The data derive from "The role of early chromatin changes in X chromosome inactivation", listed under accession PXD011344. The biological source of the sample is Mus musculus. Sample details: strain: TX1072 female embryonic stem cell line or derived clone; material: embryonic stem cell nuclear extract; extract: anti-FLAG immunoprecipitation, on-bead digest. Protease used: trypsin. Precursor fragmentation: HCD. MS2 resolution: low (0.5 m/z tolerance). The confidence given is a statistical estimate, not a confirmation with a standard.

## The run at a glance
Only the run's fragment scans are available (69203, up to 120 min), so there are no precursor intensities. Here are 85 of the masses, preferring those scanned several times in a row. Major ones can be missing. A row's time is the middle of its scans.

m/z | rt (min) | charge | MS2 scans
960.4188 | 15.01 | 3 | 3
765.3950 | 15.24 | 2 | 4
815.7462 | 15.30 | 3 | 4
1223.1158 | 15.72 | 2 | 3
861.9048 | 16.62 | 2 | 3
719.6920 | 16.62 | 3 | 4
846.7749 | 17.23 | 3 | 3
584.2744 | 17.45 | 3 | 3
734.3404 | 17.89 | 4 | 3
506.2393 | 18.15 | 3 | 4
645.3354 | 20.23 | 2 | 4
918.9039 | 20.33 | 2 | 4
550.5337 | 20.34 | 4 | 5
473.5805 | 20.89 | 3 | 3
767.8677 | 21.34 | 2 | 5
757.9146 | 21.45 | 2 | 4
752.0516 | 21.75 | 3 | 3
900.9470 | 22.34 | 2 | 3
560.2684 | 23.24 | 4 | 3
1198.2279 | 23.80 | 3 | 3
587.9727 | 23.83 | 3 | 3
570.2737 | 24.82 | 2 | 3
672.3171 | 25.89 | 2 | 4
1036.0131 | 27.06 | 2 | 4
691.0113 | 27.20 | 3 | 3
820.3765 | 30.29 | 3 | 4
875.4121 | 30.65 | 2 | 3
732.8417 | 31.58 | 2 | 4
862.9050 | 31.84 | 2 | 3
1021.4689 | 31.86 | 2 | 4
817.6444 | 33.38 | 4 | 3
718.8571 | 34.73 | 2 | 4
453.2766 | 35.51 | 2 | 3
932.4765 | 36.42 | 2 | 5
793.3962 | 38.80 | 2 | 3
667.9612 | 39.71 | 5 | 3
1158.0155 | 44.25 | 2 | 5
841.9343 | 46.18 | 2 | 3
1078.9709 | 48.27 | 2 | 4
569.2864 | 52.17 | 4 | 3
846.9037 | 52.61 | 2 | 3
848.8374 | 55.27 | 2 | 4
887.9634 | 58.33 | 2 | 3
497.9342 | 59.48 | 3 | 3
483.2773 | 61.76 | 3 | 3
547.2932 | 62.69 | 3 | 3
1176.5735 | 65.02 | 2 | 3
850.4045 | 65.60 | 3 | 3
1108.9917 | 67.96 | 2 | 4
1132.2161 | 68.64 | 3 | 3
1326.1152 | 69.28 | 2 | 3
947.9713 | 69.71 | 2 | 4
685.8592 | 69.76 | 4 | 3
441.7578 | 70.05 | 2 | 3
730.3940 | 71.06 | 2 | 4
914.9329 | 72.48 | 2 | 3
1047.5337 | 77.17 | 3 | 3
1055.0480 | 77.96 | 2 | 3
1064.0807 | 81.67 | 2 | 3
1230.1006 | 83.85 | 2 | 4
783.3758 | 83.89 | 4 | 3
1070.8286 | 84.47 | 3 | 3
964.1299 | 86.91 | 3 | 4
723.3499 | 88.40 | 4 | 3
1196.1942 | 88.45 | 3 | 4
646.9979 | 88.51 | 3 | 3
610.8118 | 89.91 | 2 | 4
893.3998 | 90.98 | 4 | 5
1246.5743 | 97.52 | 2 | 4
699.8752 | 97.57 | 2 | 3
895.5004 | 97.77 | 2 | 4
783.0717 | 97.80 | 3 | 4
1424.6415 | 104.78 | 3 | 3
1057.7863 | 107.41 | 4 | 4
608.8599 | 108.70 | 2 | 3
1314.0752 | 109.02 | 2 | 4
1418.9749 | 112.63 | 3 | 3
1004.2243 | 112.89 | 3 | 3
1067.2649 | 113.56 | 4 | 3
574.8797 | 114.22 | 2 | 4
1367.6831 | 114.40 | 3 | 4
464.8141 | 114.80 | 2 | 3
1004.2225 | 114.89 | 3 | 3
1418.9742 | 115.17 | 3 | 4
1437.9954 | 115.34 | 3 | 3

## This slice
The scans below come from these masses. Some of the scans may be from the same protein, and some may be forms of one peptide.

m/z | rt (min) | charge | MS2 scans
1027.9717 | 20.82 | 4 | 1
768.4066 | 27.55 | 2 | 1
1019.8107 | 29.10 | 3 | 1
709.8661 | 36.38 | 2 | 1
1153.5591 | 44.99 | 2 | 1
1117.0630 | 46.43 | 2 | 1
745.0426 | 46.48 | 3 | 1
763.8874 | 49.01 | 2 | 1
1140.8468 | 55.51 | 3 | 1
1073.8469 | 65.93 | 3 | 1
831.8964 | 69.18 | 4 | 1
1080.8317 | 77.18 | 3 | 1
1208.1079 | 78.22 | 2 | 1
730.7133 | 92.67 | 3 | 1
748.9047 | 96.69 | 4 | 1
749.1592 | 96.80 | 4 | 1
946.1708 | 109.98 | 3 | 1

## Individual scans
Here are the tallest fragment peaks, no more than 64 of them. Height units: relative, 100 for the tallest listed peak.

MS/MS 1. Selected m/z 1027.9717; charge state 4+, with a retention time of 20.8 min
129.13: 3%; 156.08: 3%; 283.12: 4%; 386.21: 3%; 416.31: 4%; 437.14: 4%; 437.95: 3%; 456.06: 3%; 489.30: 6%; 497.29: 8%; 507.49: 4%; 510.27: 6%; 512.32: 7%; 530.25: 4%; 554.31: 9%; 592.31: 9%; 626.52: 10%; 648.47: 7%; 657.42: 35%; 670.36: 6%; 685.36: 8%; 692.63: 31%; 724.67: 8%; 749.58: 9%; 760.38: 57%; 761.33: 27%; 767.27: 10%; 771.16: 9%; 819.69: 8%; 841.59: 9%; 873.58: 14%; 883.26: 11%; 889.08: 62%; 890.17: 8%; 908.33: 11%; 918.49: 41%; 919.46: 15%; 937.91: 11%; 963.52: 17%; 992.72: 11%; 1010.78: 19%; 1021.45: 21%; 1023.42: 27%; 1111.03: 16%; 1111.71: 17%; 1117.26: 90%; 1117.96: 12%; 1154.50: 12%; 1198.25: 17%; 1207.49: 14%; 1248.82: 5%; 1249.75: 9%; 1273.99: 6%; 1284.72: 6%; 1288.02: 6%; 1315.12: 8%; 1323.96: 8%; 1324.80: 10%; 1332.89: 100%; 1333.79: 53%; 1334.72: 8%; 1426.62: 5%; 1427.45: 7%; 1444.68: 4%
Hits: none found

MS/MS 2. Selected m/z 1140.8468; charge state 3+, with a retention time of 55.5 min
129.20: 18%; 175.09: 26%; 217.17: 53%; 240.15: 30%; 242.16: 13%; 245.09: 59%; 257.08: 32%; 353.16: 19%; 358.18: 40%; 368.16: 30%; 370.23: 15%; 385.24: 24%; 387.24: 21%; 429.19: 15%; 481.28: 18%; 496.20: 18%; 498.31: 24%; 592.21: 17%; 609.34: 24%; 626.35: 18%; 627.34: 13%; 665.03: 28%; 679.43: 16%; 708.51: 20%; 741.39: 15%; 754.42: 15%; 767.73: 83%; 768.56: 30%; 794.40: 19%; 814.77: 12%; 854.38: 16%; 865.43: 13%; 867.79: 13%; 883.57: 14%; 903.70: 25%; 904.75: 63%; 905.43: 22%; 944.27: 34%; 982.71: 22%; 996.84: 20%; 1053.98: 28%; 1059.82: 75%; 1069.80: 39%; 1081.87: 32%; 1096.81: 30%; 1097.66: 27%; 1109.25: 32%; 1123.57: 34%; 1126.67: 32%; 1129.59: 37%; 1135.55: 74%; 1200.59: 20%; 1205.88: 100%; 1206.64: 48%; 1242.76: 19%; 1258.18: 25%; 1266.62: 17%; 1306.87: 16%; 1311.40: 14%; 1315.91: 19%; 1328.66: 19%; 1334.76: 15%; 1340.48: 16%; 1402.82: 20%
Hits: {"MLLASTSSDDFDRASYSGTSPSHSFISGEPDR": "90%"}
From: Pleckstrin homology-like domain family B member 2 (Phldb2, Q8K1N2)
Matched peaks: 175.09 is y1, 217.17 is a2, 245.09 is b2, 358.18 is b3, 370.23 is y3-NH3, 387.24 is y3, 429.19 is b4, 498.31 is b5-H2O or y4-H2O, 665.03 is y12++, 708.51 is y13++, 883.57 is b25+++, 1059.82 is y30+++, 1069.80 is y20++, 1200.59 is y22++, 1258.18 is y23++, 1328.66 is y12, 1402.82 is y26++

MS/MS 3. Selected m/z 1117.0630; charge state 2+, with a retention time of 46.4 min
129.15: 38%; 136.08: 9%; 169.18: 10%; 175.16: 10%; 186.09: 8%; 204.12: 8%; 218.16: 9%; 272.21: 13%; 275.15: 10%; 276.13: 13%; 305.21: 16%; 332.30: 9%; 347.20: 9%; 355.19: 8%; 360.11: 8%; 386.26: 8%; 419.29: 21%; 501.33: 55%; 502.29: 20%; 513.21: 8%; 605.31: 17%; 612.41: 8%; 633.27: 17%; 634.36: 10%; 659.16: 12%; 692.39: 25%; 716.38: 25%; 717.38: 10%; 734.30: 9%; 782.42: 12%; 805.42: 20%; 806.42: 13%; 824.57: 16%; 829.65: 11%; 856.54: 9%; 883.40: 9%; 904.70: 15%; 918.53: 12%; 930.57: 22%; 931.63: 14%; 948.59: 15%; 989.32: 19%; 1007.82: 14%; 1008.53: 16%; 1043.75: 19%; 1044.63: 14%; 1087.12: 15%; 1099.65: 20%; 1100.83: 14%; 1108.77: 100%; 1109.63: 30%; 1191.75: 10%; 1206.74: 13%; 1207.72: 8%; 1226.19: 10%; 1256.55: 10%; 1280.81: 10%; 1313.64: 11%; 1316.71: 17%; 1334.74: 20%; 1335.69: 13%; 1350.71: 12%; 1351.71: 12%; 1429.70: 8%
Hits: {"FKANGDYSGSYLTLSQPVSAK": "99%"}
From: Pleckstrin homology-like domain family B member 2 (Phldb2, Q8K1N2)
Matched peaks: 129.15 is y1-H2O, 136.08 is imm Y, 218.16 is y2, 276.13 is b2, 305.21 is y3, 347.20 is b3, 386.26 is y4-H2O, 501.33 is y5, 502.29 is y5 13C, 605.31 is a6, 612.41 is y6-NH3, 633.27 is b6, 716.38 is y7, 717.38 is y7 13C, 829.65 is y8, 883.40 is b8, 930.57 is y9, 931.63 is y9 13C, 1008.53 is b19++, 1043.75 is y10 or y20++, 1206.74 is y11, 1207.72 is y11 13C, 1350.71 is y13, 1351.71 is y13 13C

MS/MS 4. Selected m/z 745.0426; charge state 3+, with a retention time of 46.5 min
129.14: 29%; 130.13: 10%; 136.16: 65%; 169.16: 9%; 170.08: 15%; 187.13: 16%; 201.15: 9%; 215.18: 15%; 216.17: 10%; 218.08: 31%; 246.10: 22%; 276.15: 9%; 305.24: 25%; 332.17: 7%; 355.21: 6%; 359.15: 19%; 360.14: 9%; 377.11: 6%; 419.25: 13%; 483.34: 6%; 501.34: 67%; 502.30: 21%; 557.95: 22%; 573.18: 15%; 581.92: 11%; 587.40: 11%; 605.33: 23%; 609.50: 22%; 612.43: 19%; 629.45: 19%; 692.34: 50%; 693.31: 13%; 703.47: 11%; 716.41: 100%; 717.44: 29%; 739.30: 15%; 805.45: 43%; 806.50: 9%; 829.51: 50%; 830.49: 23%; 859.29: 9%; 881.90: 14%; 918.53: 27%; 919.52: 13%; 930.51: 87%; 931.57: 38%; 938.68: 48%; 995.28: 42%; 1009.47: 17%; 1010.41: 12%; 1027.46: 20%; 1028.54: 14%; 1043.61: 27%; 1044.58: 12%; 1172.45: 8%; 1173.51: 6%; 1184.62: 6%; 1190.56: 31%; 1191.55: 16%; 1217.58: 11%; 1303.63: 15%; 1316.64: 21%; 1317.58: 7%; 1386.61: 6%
Same neutral mass as scan 3, at another charge and at about the same time. The peaks in common include that scan's b2, y2, y3, y5, y7, y8 and y9.
Hits: {"FKANGDYSGSYLTLSQPVSAK": "99%"}
From: Pleckstrin homology-like domain family B member 2 (Phldb2, Q8K1N2)
Matched peaks: 129.14 is y1-H2O, 136.16 is imm Y, 201.15 is y2-NH3, 218.08 is y2, 276.15 is b2, 305.24 is y3, 483.34 is y5-H2O, 501.34 is y5, 502.30 is y5 13C, 605.33 is a6, 612.43 is y6-NH3, 629.45 is y6, 716.41 is y7, 717.44 is y7 13C, 739.30 is p-H2O+++, 829.51 is y8, 830.49 is y8 13C, 930.51 is y9, 931.57 is y9 13C, 1009.47 is b10-H2O, 1010.41 is b10-H2O 13C, 1027.46 is b10, 1028.54 is b10 13C, 1043.61 is y10 or y20++, 1172.45 is b11-H2O, 1190.56 is b11, 1191.55 is b11 13C, 1303.63 is b12, 1386.61 is b13-H2O

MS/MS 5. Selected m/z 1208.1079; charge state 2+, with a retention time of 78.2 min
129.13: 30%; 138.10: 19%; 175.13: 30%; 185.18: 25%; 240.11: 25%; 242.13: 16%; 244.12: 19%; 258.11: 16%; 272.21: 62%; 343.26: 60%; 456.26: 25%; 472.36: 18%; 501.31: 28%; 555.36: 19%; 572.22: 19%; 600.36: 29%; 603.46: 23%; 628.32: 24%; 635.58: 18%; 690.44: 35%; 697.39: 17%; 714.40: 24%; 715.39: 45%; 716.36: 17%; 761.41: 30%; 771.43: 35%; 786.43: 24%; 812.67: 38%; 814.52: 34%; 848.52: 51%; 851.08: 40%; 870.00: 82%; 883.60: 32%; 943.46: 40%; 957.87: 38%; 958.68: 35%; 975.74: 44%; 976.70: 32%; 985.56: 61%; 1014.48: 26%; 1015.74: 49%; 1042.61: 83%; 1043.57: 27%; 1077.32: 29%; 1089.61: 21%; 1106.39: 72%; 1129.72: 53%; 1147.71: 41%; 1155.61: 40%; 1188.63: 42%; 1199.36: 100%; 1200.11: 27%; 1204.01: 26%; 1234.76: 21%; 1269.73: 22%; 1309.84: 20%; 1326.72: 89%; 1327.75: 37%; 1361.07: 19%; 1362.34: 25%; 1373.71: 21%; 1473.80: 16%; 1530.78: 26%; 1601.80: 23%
Hits: {"GSLQDVDVAGFGNLGHSASFLAPR": "99%"}
From: Pleckstrin homology-like domain family B member 2 (Phldb2, Q8K1N2)
Matched peaks: 175.13 is y1, 240.11 is b3-H2O, 258.11 is b3, 272.21 is y2, 343.26 is y3, 456.26 is y4, 501.31 is b5, 600.36 is b6, 603.46 is y5, 635.58 is y12++, 690.44 is y6, 697.39 is b7-H2O, 715.39 is b7, 716.36 is b7 13C, 761.41 is y7, 786.43 is a8, 814.52 is b8, 848.52 is y8, 851.08 is y17++, 985.56 is y9, 1015.74 is y20++, 1042.61 is y10, 1043.57 is y10 13C, 1089.61 is b11, 1155.61 is y11, 1199.36 is p-H2O++, 1269.73 is y12, 1326.72 is y13, 1327.75 is y13 13C, 1373.71 is b14, 1473.80 is y14, 1530.78 is y15, 1601.80 is y16

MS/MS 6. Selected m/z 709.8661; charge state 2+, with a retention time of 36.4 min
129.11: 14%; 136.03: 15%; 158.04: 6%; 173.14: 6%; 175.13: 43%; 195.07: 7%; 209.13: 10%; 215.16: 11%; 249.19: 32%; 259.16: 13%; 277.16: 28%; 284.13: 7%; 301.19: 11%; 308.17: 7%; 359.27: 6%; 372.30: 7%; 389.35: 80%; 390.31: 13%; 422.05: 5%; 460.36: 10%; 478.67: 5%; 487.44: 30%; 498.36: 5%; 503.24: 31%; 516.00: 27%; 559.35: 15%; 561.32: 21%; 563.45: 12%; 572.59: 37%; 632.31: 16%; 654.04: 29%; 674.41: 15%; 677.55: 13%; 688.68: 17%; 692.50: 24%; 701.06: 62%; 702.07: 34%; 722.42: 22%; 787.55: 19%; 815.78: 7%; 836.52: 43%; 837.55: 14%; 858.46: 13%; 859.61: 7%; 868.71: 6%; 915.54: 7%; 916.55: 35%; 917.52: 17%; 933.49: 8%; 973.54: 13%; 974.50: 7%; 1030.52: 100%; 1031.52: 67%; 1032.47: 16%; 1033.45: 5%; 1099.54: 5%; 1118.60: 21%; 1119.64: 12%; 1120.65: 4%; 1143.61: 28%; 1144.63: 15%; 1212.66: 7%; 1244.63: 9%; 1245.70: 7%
Hits: {"GSRSDELLGDLTR": "99%"}
From: Pleckstrin homology-like domain family B member 2 (Phldb2, Q8K1N2)
Matched peaks: 158.04 is y1-NH3, 175.13 is y1, 259.16 is y2-NH3, 284.13 is b3-NH3, 301.19 is b3, 372.30 is y3-NH3, 389.35 is y3, 390.31 is y3 13C, 503.24 is b5, 561.32 is y5, 572.59 is b11++, 632.31 is b6, 674.41 is y6, 701.06 is p-H2O++, 787.55 is y7, 858.46 is b8, 859.61 is b8 13C, 915.54 is b9, 916.55 is y8, 917.52 is y8 13C, 1030.52 is b10, 1118.60 is y10, 1119.64 is y10 13C, 1143.61 is b11, 1144.63 is b11 13C, 1244.63 is b12, 1245.70 is b12 13C

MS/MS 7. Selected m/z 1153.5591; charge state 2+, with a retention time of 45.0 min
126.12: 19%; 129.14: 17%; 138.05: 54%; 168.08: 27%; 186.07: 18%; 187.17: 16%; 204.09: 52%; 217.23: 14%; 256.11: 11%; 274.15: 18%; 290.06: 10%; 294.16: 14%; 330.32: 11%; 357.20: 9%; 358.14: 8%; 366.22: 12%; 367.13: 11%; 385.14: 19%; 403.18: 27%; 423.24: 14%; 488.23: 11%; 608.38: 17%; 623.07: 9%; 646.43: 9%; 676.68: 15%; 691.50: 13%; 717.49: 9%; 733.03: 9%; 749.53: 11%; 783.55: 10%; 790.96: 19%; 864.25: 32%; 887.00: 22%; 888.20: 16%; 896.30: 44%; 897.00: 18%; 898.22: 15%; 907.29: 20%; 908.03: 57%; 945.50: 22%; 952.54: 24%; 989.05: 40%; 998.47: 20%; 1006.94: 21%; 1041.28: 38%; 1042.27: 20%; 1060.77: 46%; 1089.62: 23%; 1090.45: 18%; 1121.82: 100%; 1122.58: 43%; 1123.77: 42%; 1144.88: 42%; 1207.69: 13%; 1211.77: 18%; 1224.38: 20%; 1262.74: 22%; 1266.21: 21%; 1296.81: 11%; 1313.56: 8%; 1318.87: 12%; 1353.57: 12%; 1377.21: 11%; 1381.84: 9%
Hits: no peptide assigned

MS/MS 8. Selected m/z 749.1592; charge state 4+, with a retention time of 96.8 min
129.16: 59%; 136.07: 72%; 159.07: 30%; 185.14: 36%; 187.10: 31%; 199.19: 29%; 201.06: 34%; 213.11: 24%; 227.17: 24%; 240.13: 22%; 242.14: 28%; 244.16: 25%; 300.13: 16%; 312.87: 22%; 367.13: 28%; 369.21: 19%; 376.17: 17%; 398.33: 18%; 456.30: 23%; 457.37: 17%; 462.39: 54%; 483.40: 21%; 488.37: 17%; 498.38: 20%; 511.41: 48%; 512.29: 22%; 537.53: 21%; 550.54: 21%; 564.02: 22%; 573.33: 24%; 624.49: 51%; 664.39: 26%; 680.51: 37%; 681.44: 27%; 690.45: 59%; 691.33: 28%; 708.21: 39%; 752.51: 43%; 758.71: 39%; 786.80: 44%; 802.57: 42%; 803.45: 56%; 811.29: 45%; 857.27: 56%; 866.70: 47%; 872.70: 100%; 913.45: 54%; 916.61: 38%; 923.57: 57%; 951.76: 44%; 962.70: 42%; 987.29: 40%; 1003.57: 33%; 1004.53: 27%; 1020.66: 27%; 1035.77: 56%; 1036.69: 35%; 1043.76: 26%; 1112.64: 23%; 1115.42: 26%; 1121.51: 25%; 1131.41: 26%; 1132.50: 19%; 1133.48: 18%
Hits: {"RLQLLQNGPAAEEGLSALQSILSFSHGR as its M+1 isotope": "98%"}
From: Zinc finger homeobox protein 2 (Zfhx2, Q2MHN3)
Matched peaks: 129.16 is a1, 185.14 is y3++, 312.87 is b5++, 369.21 is y3, 398.33 is b3, 456.30 is y4, 462.39 is b8++, 483.40 is a4, 511.41 is b4, 512.29 is b4 13C, 624.49 is b5, 690.45 is y6, 691.33 is y6 13C, 752.51 is b6, 758.71 is y14++, 803.45 is y7, 916.61 is y8, 923.57 is b8, 951.76 is y18++, 987.29 is y19++, 1003.57 is y9, 1020.66 is b9, 1035.77 is y20++, 1121.51 is y22++

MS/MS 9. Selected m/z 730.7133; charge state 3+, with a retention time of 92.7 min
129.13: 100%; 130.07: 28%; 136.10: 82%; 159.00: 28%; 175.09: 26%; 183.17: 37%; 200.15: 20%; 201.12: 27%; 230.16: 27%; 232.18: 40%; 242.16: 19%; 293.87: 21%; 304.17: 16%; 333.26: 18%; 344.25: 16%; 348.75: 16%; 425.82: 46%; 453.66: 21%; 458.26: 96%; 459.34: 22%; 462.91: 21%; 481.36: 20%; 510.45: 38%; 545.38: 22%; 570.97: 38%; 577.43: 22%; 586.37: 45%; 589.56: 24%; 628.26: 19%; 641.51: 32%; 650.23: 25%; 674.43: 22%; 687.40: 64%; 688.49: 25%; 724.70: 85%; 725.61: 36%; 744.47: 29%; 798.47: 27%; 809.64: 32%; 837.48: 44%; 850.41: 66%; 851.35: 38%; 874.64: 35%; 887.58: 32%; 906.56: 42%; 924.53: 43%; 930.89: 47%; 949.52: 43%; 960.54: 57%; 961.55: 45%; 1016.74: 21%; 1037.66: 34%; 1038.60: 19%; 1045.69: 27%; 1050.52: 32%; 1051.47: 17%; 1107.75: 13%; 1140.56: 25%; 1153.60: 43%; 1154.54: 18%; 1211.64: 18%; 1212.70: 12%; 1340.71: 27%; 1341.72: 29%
Hits: {"[Gln->pyro-Glu]-QRLETILSLCAEYTKPEGR": "99%"}
From: Pleckstrin homology-like domain family B member 2 (Phldb2, Q8K1N2)
Matched peaks: 136.10 is imm Y, 175.09 is y1, 232.18 is y2, 293.87 is y5++, 344.25 is y6++ or y3-NH3, 425.82 is y7++, 458.26 is y4, 459.34 is y4 13C, 462.91 is b8++, 510.45 is b4 or b9-H2O++, 570.97 is b10++, 577.43 is y10++, 586.37 is y5, 687.40 is y6, 688.49 is y6 13C, 724.70 is p-H2O+++, 837.48 is b7, 850.41 is y7, 851.35 is y7 13C, 906.56 is b8-H2O or b16-H2O++, 924.53 is b8, 1037.66 is b9, 1038.60 is b9 13C, 1050.52 is y9, 1051.47 is y9 13C, 1140.56 is b10, 1153.60 is y10, 1154.54 is y10 13C, 1211.64 is b11, 1212.70 is b11 13C, 1340.71 is b12

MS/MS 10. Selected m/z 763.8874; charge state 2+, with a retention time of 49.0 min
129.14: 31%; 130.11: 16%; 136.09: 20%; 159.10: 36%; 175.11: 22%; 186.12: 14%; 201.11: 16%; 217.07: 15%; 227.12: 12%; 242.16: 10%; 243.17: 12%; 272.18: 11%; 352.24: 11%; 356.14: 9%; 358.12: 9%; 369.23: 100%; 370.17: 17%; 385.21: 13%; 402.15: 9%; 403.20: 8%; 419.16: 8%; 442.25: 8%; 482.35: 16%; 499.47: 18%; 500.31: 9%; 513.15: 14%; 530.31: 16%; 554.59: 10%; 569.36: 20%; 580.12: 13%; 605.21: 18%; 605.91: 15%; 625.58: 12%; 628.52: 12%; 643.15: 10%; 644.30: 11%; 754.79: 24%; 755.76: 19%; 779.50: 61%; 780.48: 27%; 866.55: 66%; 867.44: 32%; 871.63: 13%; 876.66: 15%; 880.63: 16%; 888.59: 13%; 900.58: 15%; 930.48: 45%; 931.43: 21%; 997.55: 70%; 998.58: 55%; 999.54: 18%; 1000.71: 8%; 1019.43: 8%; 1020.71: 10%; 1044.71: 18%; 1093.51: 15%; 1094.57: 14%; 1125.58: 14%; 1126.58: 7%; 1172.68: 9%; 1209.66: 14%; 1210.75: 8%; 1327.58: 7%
Hits: {"ATDNQMSPLSLPPR": "99%"}
From: Pleckstrin homology-like domain family B member 2 (Phldb2, Q8K1N2)
Matched peaks: 175.11 is y1, 272.18 is y2, 352.24 is y3-NH3, 369.23 is y3, 370.17 is y3 13C, 385.21 is b4-NH3, 402.15 is b4, 482.35 is y4, 499.47 is y9++, 513.15 is b5-NH3, 530.31 is b5, 569.36 is y5, 644.30 is b6-NH3, 754.79 is p-H2O++, 779.50 is y7, 780.48 is y7 13C, 866.55 is y8, 867.44 is y8 13C, 930.48 is a9, 997.55 is y9, 998.58 is y9 13C, 1125.58 is y10, 1126.58 is y10 13C

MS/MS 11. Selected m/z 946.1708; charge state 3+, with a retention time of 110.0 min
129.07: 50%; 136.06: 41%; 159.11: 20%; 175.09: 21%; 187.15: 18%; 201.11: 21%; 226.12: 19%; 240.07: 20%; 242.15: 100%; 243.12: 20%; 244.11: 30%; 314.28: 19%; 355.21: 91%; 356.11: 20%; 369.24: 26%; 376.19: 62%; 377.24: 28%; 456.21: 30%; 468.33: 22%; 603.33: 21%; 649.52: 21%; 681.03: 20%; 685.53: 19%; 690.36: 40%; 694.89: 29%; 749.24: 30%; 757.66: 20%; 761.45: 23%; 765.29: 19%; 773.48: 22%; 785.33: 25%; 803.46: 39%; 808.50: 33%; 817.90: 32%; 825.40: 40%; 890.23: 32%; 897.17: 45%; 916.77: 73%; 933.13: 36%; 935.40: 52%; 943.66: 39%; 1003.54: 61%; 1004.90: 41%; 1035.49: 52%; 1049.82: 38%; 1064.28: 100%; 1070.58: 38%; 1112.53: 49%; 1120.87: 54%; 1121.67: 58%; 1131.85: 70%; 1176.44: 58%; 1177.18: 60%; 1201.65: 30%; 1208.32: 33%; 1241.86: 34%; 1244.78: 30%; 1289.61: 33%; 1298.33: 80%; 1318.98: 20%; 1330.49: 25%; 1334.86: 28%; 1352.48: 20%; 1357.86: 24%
Hits: {"LQLLQNGPAAEEGLSALQSILSFSHGR": "99%"}
From: Zinc finger homeobox protein 2 (Zfhx2, Q2MHN3)
Matched peaks: 175.09 is y1, 242.15 is b2, 355.21 is b3, 356.11 is b3 13C, 369.24 is y3, 456.21 is y4, 468.33 is b4, 603.33 is y5, 690.36 is y6, 761.45 is b15++, 785.33 is y7-H2O, 803.46 is y7, 1003.54 is y9, 1035.49 is y20++, 1064.28 is y21++, 1120.87 is y22++, 1241.86 is y24++, 1244.78 is y11, 1298.33 is y25++

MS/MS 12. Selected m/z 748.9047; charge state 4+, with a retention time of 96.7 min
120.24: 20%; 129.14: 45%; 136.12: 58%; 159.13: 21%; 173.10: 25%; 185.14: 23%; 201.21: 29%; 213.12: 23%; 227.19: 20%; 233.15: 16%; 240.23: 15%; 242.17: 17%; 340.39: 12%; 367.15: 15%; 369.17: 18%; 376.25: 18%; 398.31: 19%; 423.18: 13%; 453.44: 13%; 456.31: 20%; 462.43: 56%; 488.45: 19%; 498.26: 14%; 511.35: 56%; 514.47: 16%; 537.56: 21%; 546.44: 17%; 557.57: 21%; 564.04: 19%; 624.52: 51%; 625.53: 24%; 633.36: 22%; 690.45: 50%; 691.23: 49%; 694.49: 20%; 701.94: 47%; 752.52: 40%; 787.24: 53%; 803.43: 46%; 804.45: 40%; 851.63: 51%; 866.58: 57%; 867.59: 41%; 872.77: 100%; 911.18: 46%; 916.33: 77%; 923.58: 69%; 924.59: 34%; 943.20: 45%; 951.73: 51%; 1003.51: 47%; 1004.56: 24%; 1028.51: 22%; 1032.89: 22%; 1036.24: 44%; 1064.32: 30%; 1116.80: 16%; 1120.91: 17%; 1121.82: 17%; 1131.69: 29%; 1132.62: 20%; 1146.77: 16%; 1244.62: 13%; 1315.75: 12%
Compared with scan 11, this peptide measures about 156.10 Da heavier. Recurring here: scan 11's y3, y4, y6, y7, y9, y11, y21++ and y22++. Shifted by that mass: that scan's b2 to 398.31 (b3 here), b3 to 511.35 (b4 here), b4 to 624.52 (b5 here).
Hits: {"RLQLLQNGPAAEEGLSALQSILSFSHGR": "99%"}
From: Zinc finger homeobox protein 2 (Zfhx2, Q2MHN3)
Matched peaks: 120.24 is imm F, 129.14 is a1, 185.14 is y3++, 242.17 is a2, 369.17 is y3, 398.31 is b3, 456.31 is y4, 462.43 is b8++, 511.35 is b4, 546.44 is b10++, 624.52 is b5, 625.53 is b5 13C, 690.45 is y6, 752.52 is b6, 787.24 is y15++, 803.43 is y7, 851.63 is y16++, 866.58 is b7, 916.33 is y17++, 923.58 is b8, 924.59 is b8 13C, 951.73 is y18++, 1003.51 is y9, 1004.56 is y9 13C, 1064.32 is y21++, 1120.91 is y22++, 1131.69 is y10, 1132.62 is y10 13C, 1244.62 is y11, 1315.75 is y12

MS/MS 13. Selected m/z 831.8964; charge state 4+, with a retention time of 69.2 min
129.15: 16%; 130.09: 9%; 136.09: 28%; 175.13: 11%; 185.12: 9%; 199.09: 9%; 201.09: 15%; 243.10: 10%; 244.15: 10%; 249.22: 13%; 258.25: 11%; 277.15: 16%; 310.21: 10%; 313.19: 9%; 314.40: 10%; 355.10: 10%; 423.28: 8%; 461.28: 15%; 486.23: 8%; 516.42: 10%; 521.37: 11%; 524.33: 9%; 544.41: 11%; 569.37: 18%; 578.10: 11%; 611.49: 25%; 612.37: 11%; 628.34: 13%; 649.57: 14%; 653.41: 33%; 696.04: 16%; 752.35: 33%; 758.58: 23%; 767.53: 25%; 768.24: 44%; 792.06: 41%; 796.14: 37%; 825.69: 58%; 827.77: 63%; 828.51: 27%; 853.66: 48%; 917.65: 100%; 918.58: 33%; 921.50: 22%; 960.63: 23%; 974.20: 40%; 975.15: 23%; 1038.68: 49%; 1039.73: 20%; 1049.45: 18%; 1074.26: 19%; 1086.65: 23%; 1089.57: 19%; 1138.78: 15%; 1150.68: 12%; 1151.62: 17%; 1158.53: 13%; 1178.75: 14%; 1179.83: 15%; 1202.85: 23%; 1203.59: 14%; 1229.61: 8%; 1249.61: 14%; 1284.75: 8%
Hits: {"QYRGNEGQMRELQDQLEAEQYFSTLYK": "98%"}
From: Rho-associated protein kinase 1 (Rock1, P70335)
Matched peaks: 129.15 is y1-H2O, 136.09 is imm Y, 310.21 is y2, 423.28 is y3, 524.33 is y4, 611.49 is y5, 612.37 is y5 13C, 758.58 is y6, 796.14 is b13++, 827.77 is p-H2O++++, 853.66 is b14++, 917.65 is b15++, 921.50 is y7, 974.20 is b16++, 1038.68 is b17++, 1049.45 is y8, 1074.26 is b18++, 1138.78 is b19++, 1178.75 is y9, 1202.85 is b20++, 1203.59 is b10-NH3, 1249.61 is y10

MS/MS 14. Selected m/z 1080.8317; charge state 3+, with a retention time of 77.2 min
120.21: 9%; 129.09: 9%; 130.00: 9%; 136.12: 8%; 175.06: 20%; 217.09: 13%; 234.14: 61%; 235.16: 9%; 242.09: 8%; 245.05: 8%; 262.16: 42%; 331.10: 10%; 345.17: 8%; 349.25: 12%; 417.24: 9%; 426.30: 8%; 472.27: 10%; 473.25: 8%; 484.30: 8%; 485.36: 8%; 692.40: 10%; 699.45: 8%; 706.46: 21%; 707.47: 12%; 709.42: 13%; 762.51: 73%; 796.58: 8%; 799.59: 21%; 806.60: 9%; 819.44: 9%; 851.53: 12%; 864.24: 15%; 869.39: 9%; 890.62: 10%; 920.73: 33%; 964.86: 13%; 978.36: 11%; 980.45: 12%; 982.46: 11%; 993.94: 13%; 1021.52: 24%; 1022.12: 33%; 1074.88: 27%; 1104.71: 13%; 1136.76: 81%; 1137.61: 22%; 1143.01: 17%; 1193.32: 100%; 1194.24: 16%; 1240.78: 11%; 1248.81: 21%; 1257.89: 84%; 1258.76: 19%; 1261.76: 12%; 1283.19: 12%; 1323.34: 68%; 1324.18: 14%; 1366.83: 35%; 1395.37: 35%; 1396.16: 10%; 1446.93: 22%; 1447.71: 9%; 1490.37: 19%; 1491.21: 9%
Hits: {"NFSCGSMELDDSDLESLRQSSETPQPVLR": "99%"}
From: Pleckstrin homology-like domain family B member 2 (Phldb2, Q8K1N2)
Matched peaks: 120.21 is imm F, 175.06 is y1, 234.14 is a2, 245.05 is b2-NH3, 262.16 is b2, 331.10 is b3-H2O, 349.25 is b3, 484.30 is y4, 485.36 is b9++, 692.40 is y6-NH3, 709.42 is y6, 799.59 is y14++, 864.24 is y15++, 920.73 is y16++, 964.86 is y26+++, 978.36 is y17++, 993.94 is y27+++, 1021.52 is y18++, 1074.88 is p-H2O+++, 1136.76 is y20++, 1193.32 is y21++, 1248.81 is y22-H2O++, 1257.89 is y22++, 1323.34 is y23++, 1366.83 is y24++, 1395.37 is y25++, 1446.93 is y26++, 1490.37 is y27++

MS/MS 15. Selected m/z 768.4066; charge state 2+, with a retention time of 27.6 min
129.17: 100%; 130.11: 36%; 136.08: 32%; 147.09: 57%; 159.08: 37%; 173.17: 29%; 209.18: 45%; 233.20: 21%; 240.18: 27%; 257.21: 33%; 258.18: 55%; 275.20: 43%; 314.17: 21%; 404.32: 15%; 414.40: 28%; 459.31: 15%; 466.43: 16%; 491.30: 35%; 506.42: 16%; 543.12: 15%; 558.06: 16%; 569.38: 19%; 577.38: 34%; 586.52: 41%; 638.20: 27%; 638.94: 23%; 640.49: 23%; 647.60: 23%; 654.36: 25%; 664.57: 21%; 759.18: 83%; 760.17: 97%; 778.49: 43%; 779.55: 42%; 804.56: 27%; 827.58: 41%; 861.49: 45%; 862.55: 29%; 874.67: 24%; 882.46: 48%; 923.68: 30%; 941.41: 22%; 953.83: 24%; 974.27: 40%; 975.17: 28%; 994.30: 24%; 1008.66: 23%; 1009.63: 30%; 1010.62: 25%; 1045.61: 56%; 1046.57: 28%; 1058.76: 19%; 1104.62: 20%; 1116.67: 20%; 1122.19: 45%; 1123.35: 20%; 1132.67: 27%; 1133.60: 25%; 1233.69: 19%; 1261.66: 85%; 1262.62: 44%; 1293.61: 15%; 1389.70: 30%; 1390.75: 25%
Hits: {"LERLQELYSEQK": "99%"}
From: Pleckstrin homology-like domain family B member 2 (Phldb2, Q8K1N2)
Matched peaks: 129.17 is y1-H2O, 136.08 is imm Y, 147.09 is y1, 257.21 is y2-H2O, 258.18 is y2-NH3, 275.20 is y2, 404.32 is y3, 491.30 is y4, 569.38 is y9++, 640.49 is b5, 647.60 is y10++, 654.36 is y5, 759.18 is p-H2O++, 882.46 is b7, 1045.61 is b8, 1046.57 is b8 13C, 1104.62 is a9, 1132.67 is b9, 1133.60 is b9 13C, 1233.69 is a10, 1261.66 is b10, 1262.62 is b10 13C, 1293.61 is y10, 1389.70 is b11, 1390.75 is b11 13C

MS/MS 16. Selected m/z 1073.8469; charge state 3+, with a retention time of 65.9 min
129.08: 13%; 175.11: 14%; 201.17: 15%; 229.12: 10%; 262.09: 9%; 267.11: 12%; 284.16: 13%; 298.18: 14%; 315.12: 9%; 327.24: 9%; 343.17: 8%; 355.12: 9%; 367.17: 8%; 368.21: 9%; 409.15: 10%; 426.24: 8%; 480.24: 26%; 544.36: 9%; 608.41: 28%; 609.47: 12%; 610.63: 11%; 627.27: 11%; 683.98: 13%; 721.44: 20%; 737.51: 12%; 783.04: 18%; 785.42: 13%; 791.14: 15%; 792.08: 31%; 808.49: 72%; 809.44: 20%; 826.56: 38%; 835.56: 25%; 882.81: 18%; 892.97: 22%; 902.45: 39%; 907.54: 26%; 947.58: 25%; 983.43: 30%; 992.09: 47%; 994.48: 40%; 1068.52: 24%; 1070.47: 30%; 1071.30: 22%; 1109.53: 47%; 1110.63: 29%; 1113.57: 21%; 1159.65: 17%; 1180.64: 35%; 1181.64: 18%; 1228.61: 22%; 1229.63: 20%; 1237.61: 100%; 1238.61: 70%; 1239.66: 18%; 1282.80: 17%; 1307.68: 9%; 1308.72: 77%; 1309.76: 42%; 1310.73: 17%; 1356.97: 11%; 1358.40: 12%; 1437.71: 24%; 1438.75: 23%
Hits: {"GPGMTGTKGDPAGTGPEASLEAGADSVSLQAFSR": "99%"}
From: RNA-binding protein 10 (Rbm10, Q99KG3)
Matched peaks: 175.11 is y1, 262.09 is y2, 343.17 is b4, 409.15 is y3, 426.24 is b5-H2O, 480.24 is y4, 608.41 is y5, 609.47 is y5 13C, 721.44 is y6, 783.04 is b18-H2O++, 792.08 is b18++, 808.49 is y7, 809.44 is y7 13C, 826.56 is b19-H2O++, 835.56 is b19++, 902.45 is b10, 907.54 is y8, 947.58 is b21-H2O++, 983.43 is b22-H2O++ or b22-NH3++, 992.09 is b22++, 994.48 is y9, 1070.47 is b12, 1071.30 is b12 13C, 1109.53 is y10, 1110.63 is y10 13C, 1113.57 is b25++, 1159.65 is y24++, 1180.64 is y11, 1181.64 is y11 13C, 1228.61 is b14, 1229.63 is b14 13C, 1237.61 is y12, 1238.61 is y12 13C, 1308.72 is y13, 1437.71 is y14, 1438.75 is y14 13C

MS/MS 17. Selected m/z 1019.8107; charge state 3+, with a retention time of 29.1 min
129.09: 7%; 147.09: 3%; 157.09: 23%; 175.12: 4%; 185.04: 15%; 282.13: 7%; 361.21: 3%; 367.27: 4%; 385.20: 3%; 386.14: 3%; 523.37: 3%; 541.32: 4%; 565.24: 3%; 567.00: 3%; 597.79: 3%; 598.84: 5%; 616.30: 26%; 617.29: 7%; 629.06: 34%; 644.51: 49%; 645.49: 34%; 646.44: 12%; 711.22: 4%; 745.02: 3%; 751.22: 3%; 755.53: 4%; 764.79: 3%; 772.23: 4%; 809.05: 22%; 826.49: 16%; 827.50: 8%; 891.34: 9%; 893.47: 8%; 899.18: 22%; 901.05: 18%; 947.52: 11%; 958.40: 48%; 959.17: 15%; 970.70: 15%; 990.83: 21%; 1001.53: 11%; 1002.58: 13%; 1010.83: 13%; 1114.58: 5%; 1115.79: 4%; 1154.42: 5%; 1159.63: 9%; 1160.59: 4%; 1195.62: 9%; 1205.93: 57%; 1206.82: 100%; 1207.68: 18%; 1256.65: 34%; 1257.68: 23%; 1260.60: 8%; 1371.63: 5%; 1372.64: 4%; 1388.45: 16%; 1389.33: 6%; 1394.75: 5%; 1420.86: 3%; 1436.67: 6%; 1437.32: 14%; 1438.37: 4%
Hits: {"SPPPETSSSSTSDPVTKDPPDAPSTSESIR as its M+1 isotope": "90%"}
From: Zinc finger homeobox protein 2 (Zfhx2, Q2MHN3)
Matched peaks: 157.09 is a2 or y1-H2O, 175.12 is y1, 185.04 is b2, 282.13 is b3, 361.21 is b4-H2O, 629.06 is y12++, 899.18 is y17++, 901.05 is b18++, 947.52 is y9, 958.40 is y28+++, 1159.63 is y11, 1160.59 is y11 13C, 1256.65 is y12, 1257.68 is y12 13C, 1260.60 is b13, 1371.63 is y13, 1372.64 is y13 13C, 1388.45 is y27++, 1436.67 is y28++

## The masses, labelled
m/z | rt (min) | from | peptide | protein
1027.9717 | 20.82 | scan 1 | unassigned | -
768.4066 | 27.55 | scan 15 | LERLQELYSEQK | Phldb2
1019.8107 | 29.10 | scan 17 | SPPPETSSSSTSDPVTKDPPDAPSTSESIR as its M+1 isotope | Zfhx2
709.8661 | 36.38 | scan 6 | GSRSDELLGDLTR | Phldb2
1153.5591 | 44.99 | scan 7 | unassigned | -
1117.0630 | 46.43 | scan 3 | FKANGDYSGSYLTLSQPVSAK | Phldb2
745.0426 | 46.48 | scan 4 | FKANGDYSGSYLTLSQPVSAK | Phldb2
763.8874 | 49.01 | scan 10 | ATDNQMSPLSLPPR | Phldb2
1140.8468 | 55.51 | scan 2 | MLLASTSSDDFDRASYSGTSPSHSFISGEPDR | Phldb2
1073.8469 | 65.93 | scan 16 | GPGMTGTKGDPAGTGPEASLEAGADSVSLQAFSR | Rbm10
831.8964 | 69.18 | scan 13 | QYRGNEGQMRELQDQLEAEQYFSTLYK | Rock1
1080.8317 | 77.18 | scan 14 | NFSCGSMELDDSDLESLRQSSETPQPVLR | Phldb2
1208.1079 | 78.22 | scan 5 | GSLQDVDVAGFGNLGHSASFLAPR | Phldb2
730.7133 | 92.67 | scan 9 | [Gln->pyro-Glu]-QRLETILSLCAEYTKPEGR | Phldb2
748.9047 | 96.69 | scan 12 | RLQLLQNGPAAEEGLSALQSILSFSHGR | Zfhx2
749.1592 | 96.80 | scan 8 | RLQLLQNGPAAEEGLSALQSILSFSHGR as its M+1 isotope | Zfhx2
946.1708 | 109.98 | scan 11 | LQLLQNGPAAEEGLSALQSILSFSHGR | Zfhx2

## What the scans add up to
- Scans 2, 3, 4, 5, 6, 9, 10, 14 and 15: 8 peptides of Pleckstrin homology-like domain family B member 2 (Phldb2, Q8K1N2). These scans cover residues 49-69, 261-274, 340-371, 378-406, 444-462, 509-545 and 675-686 of its 1249 residues.
- Scans 8, 11, 12 and 17: 3 peptides of Zinc finger homeobox protein 2 (Zfhx2, Q2MHN3). These scans cover residues 22-51 and 896-923 of its 2562 residues.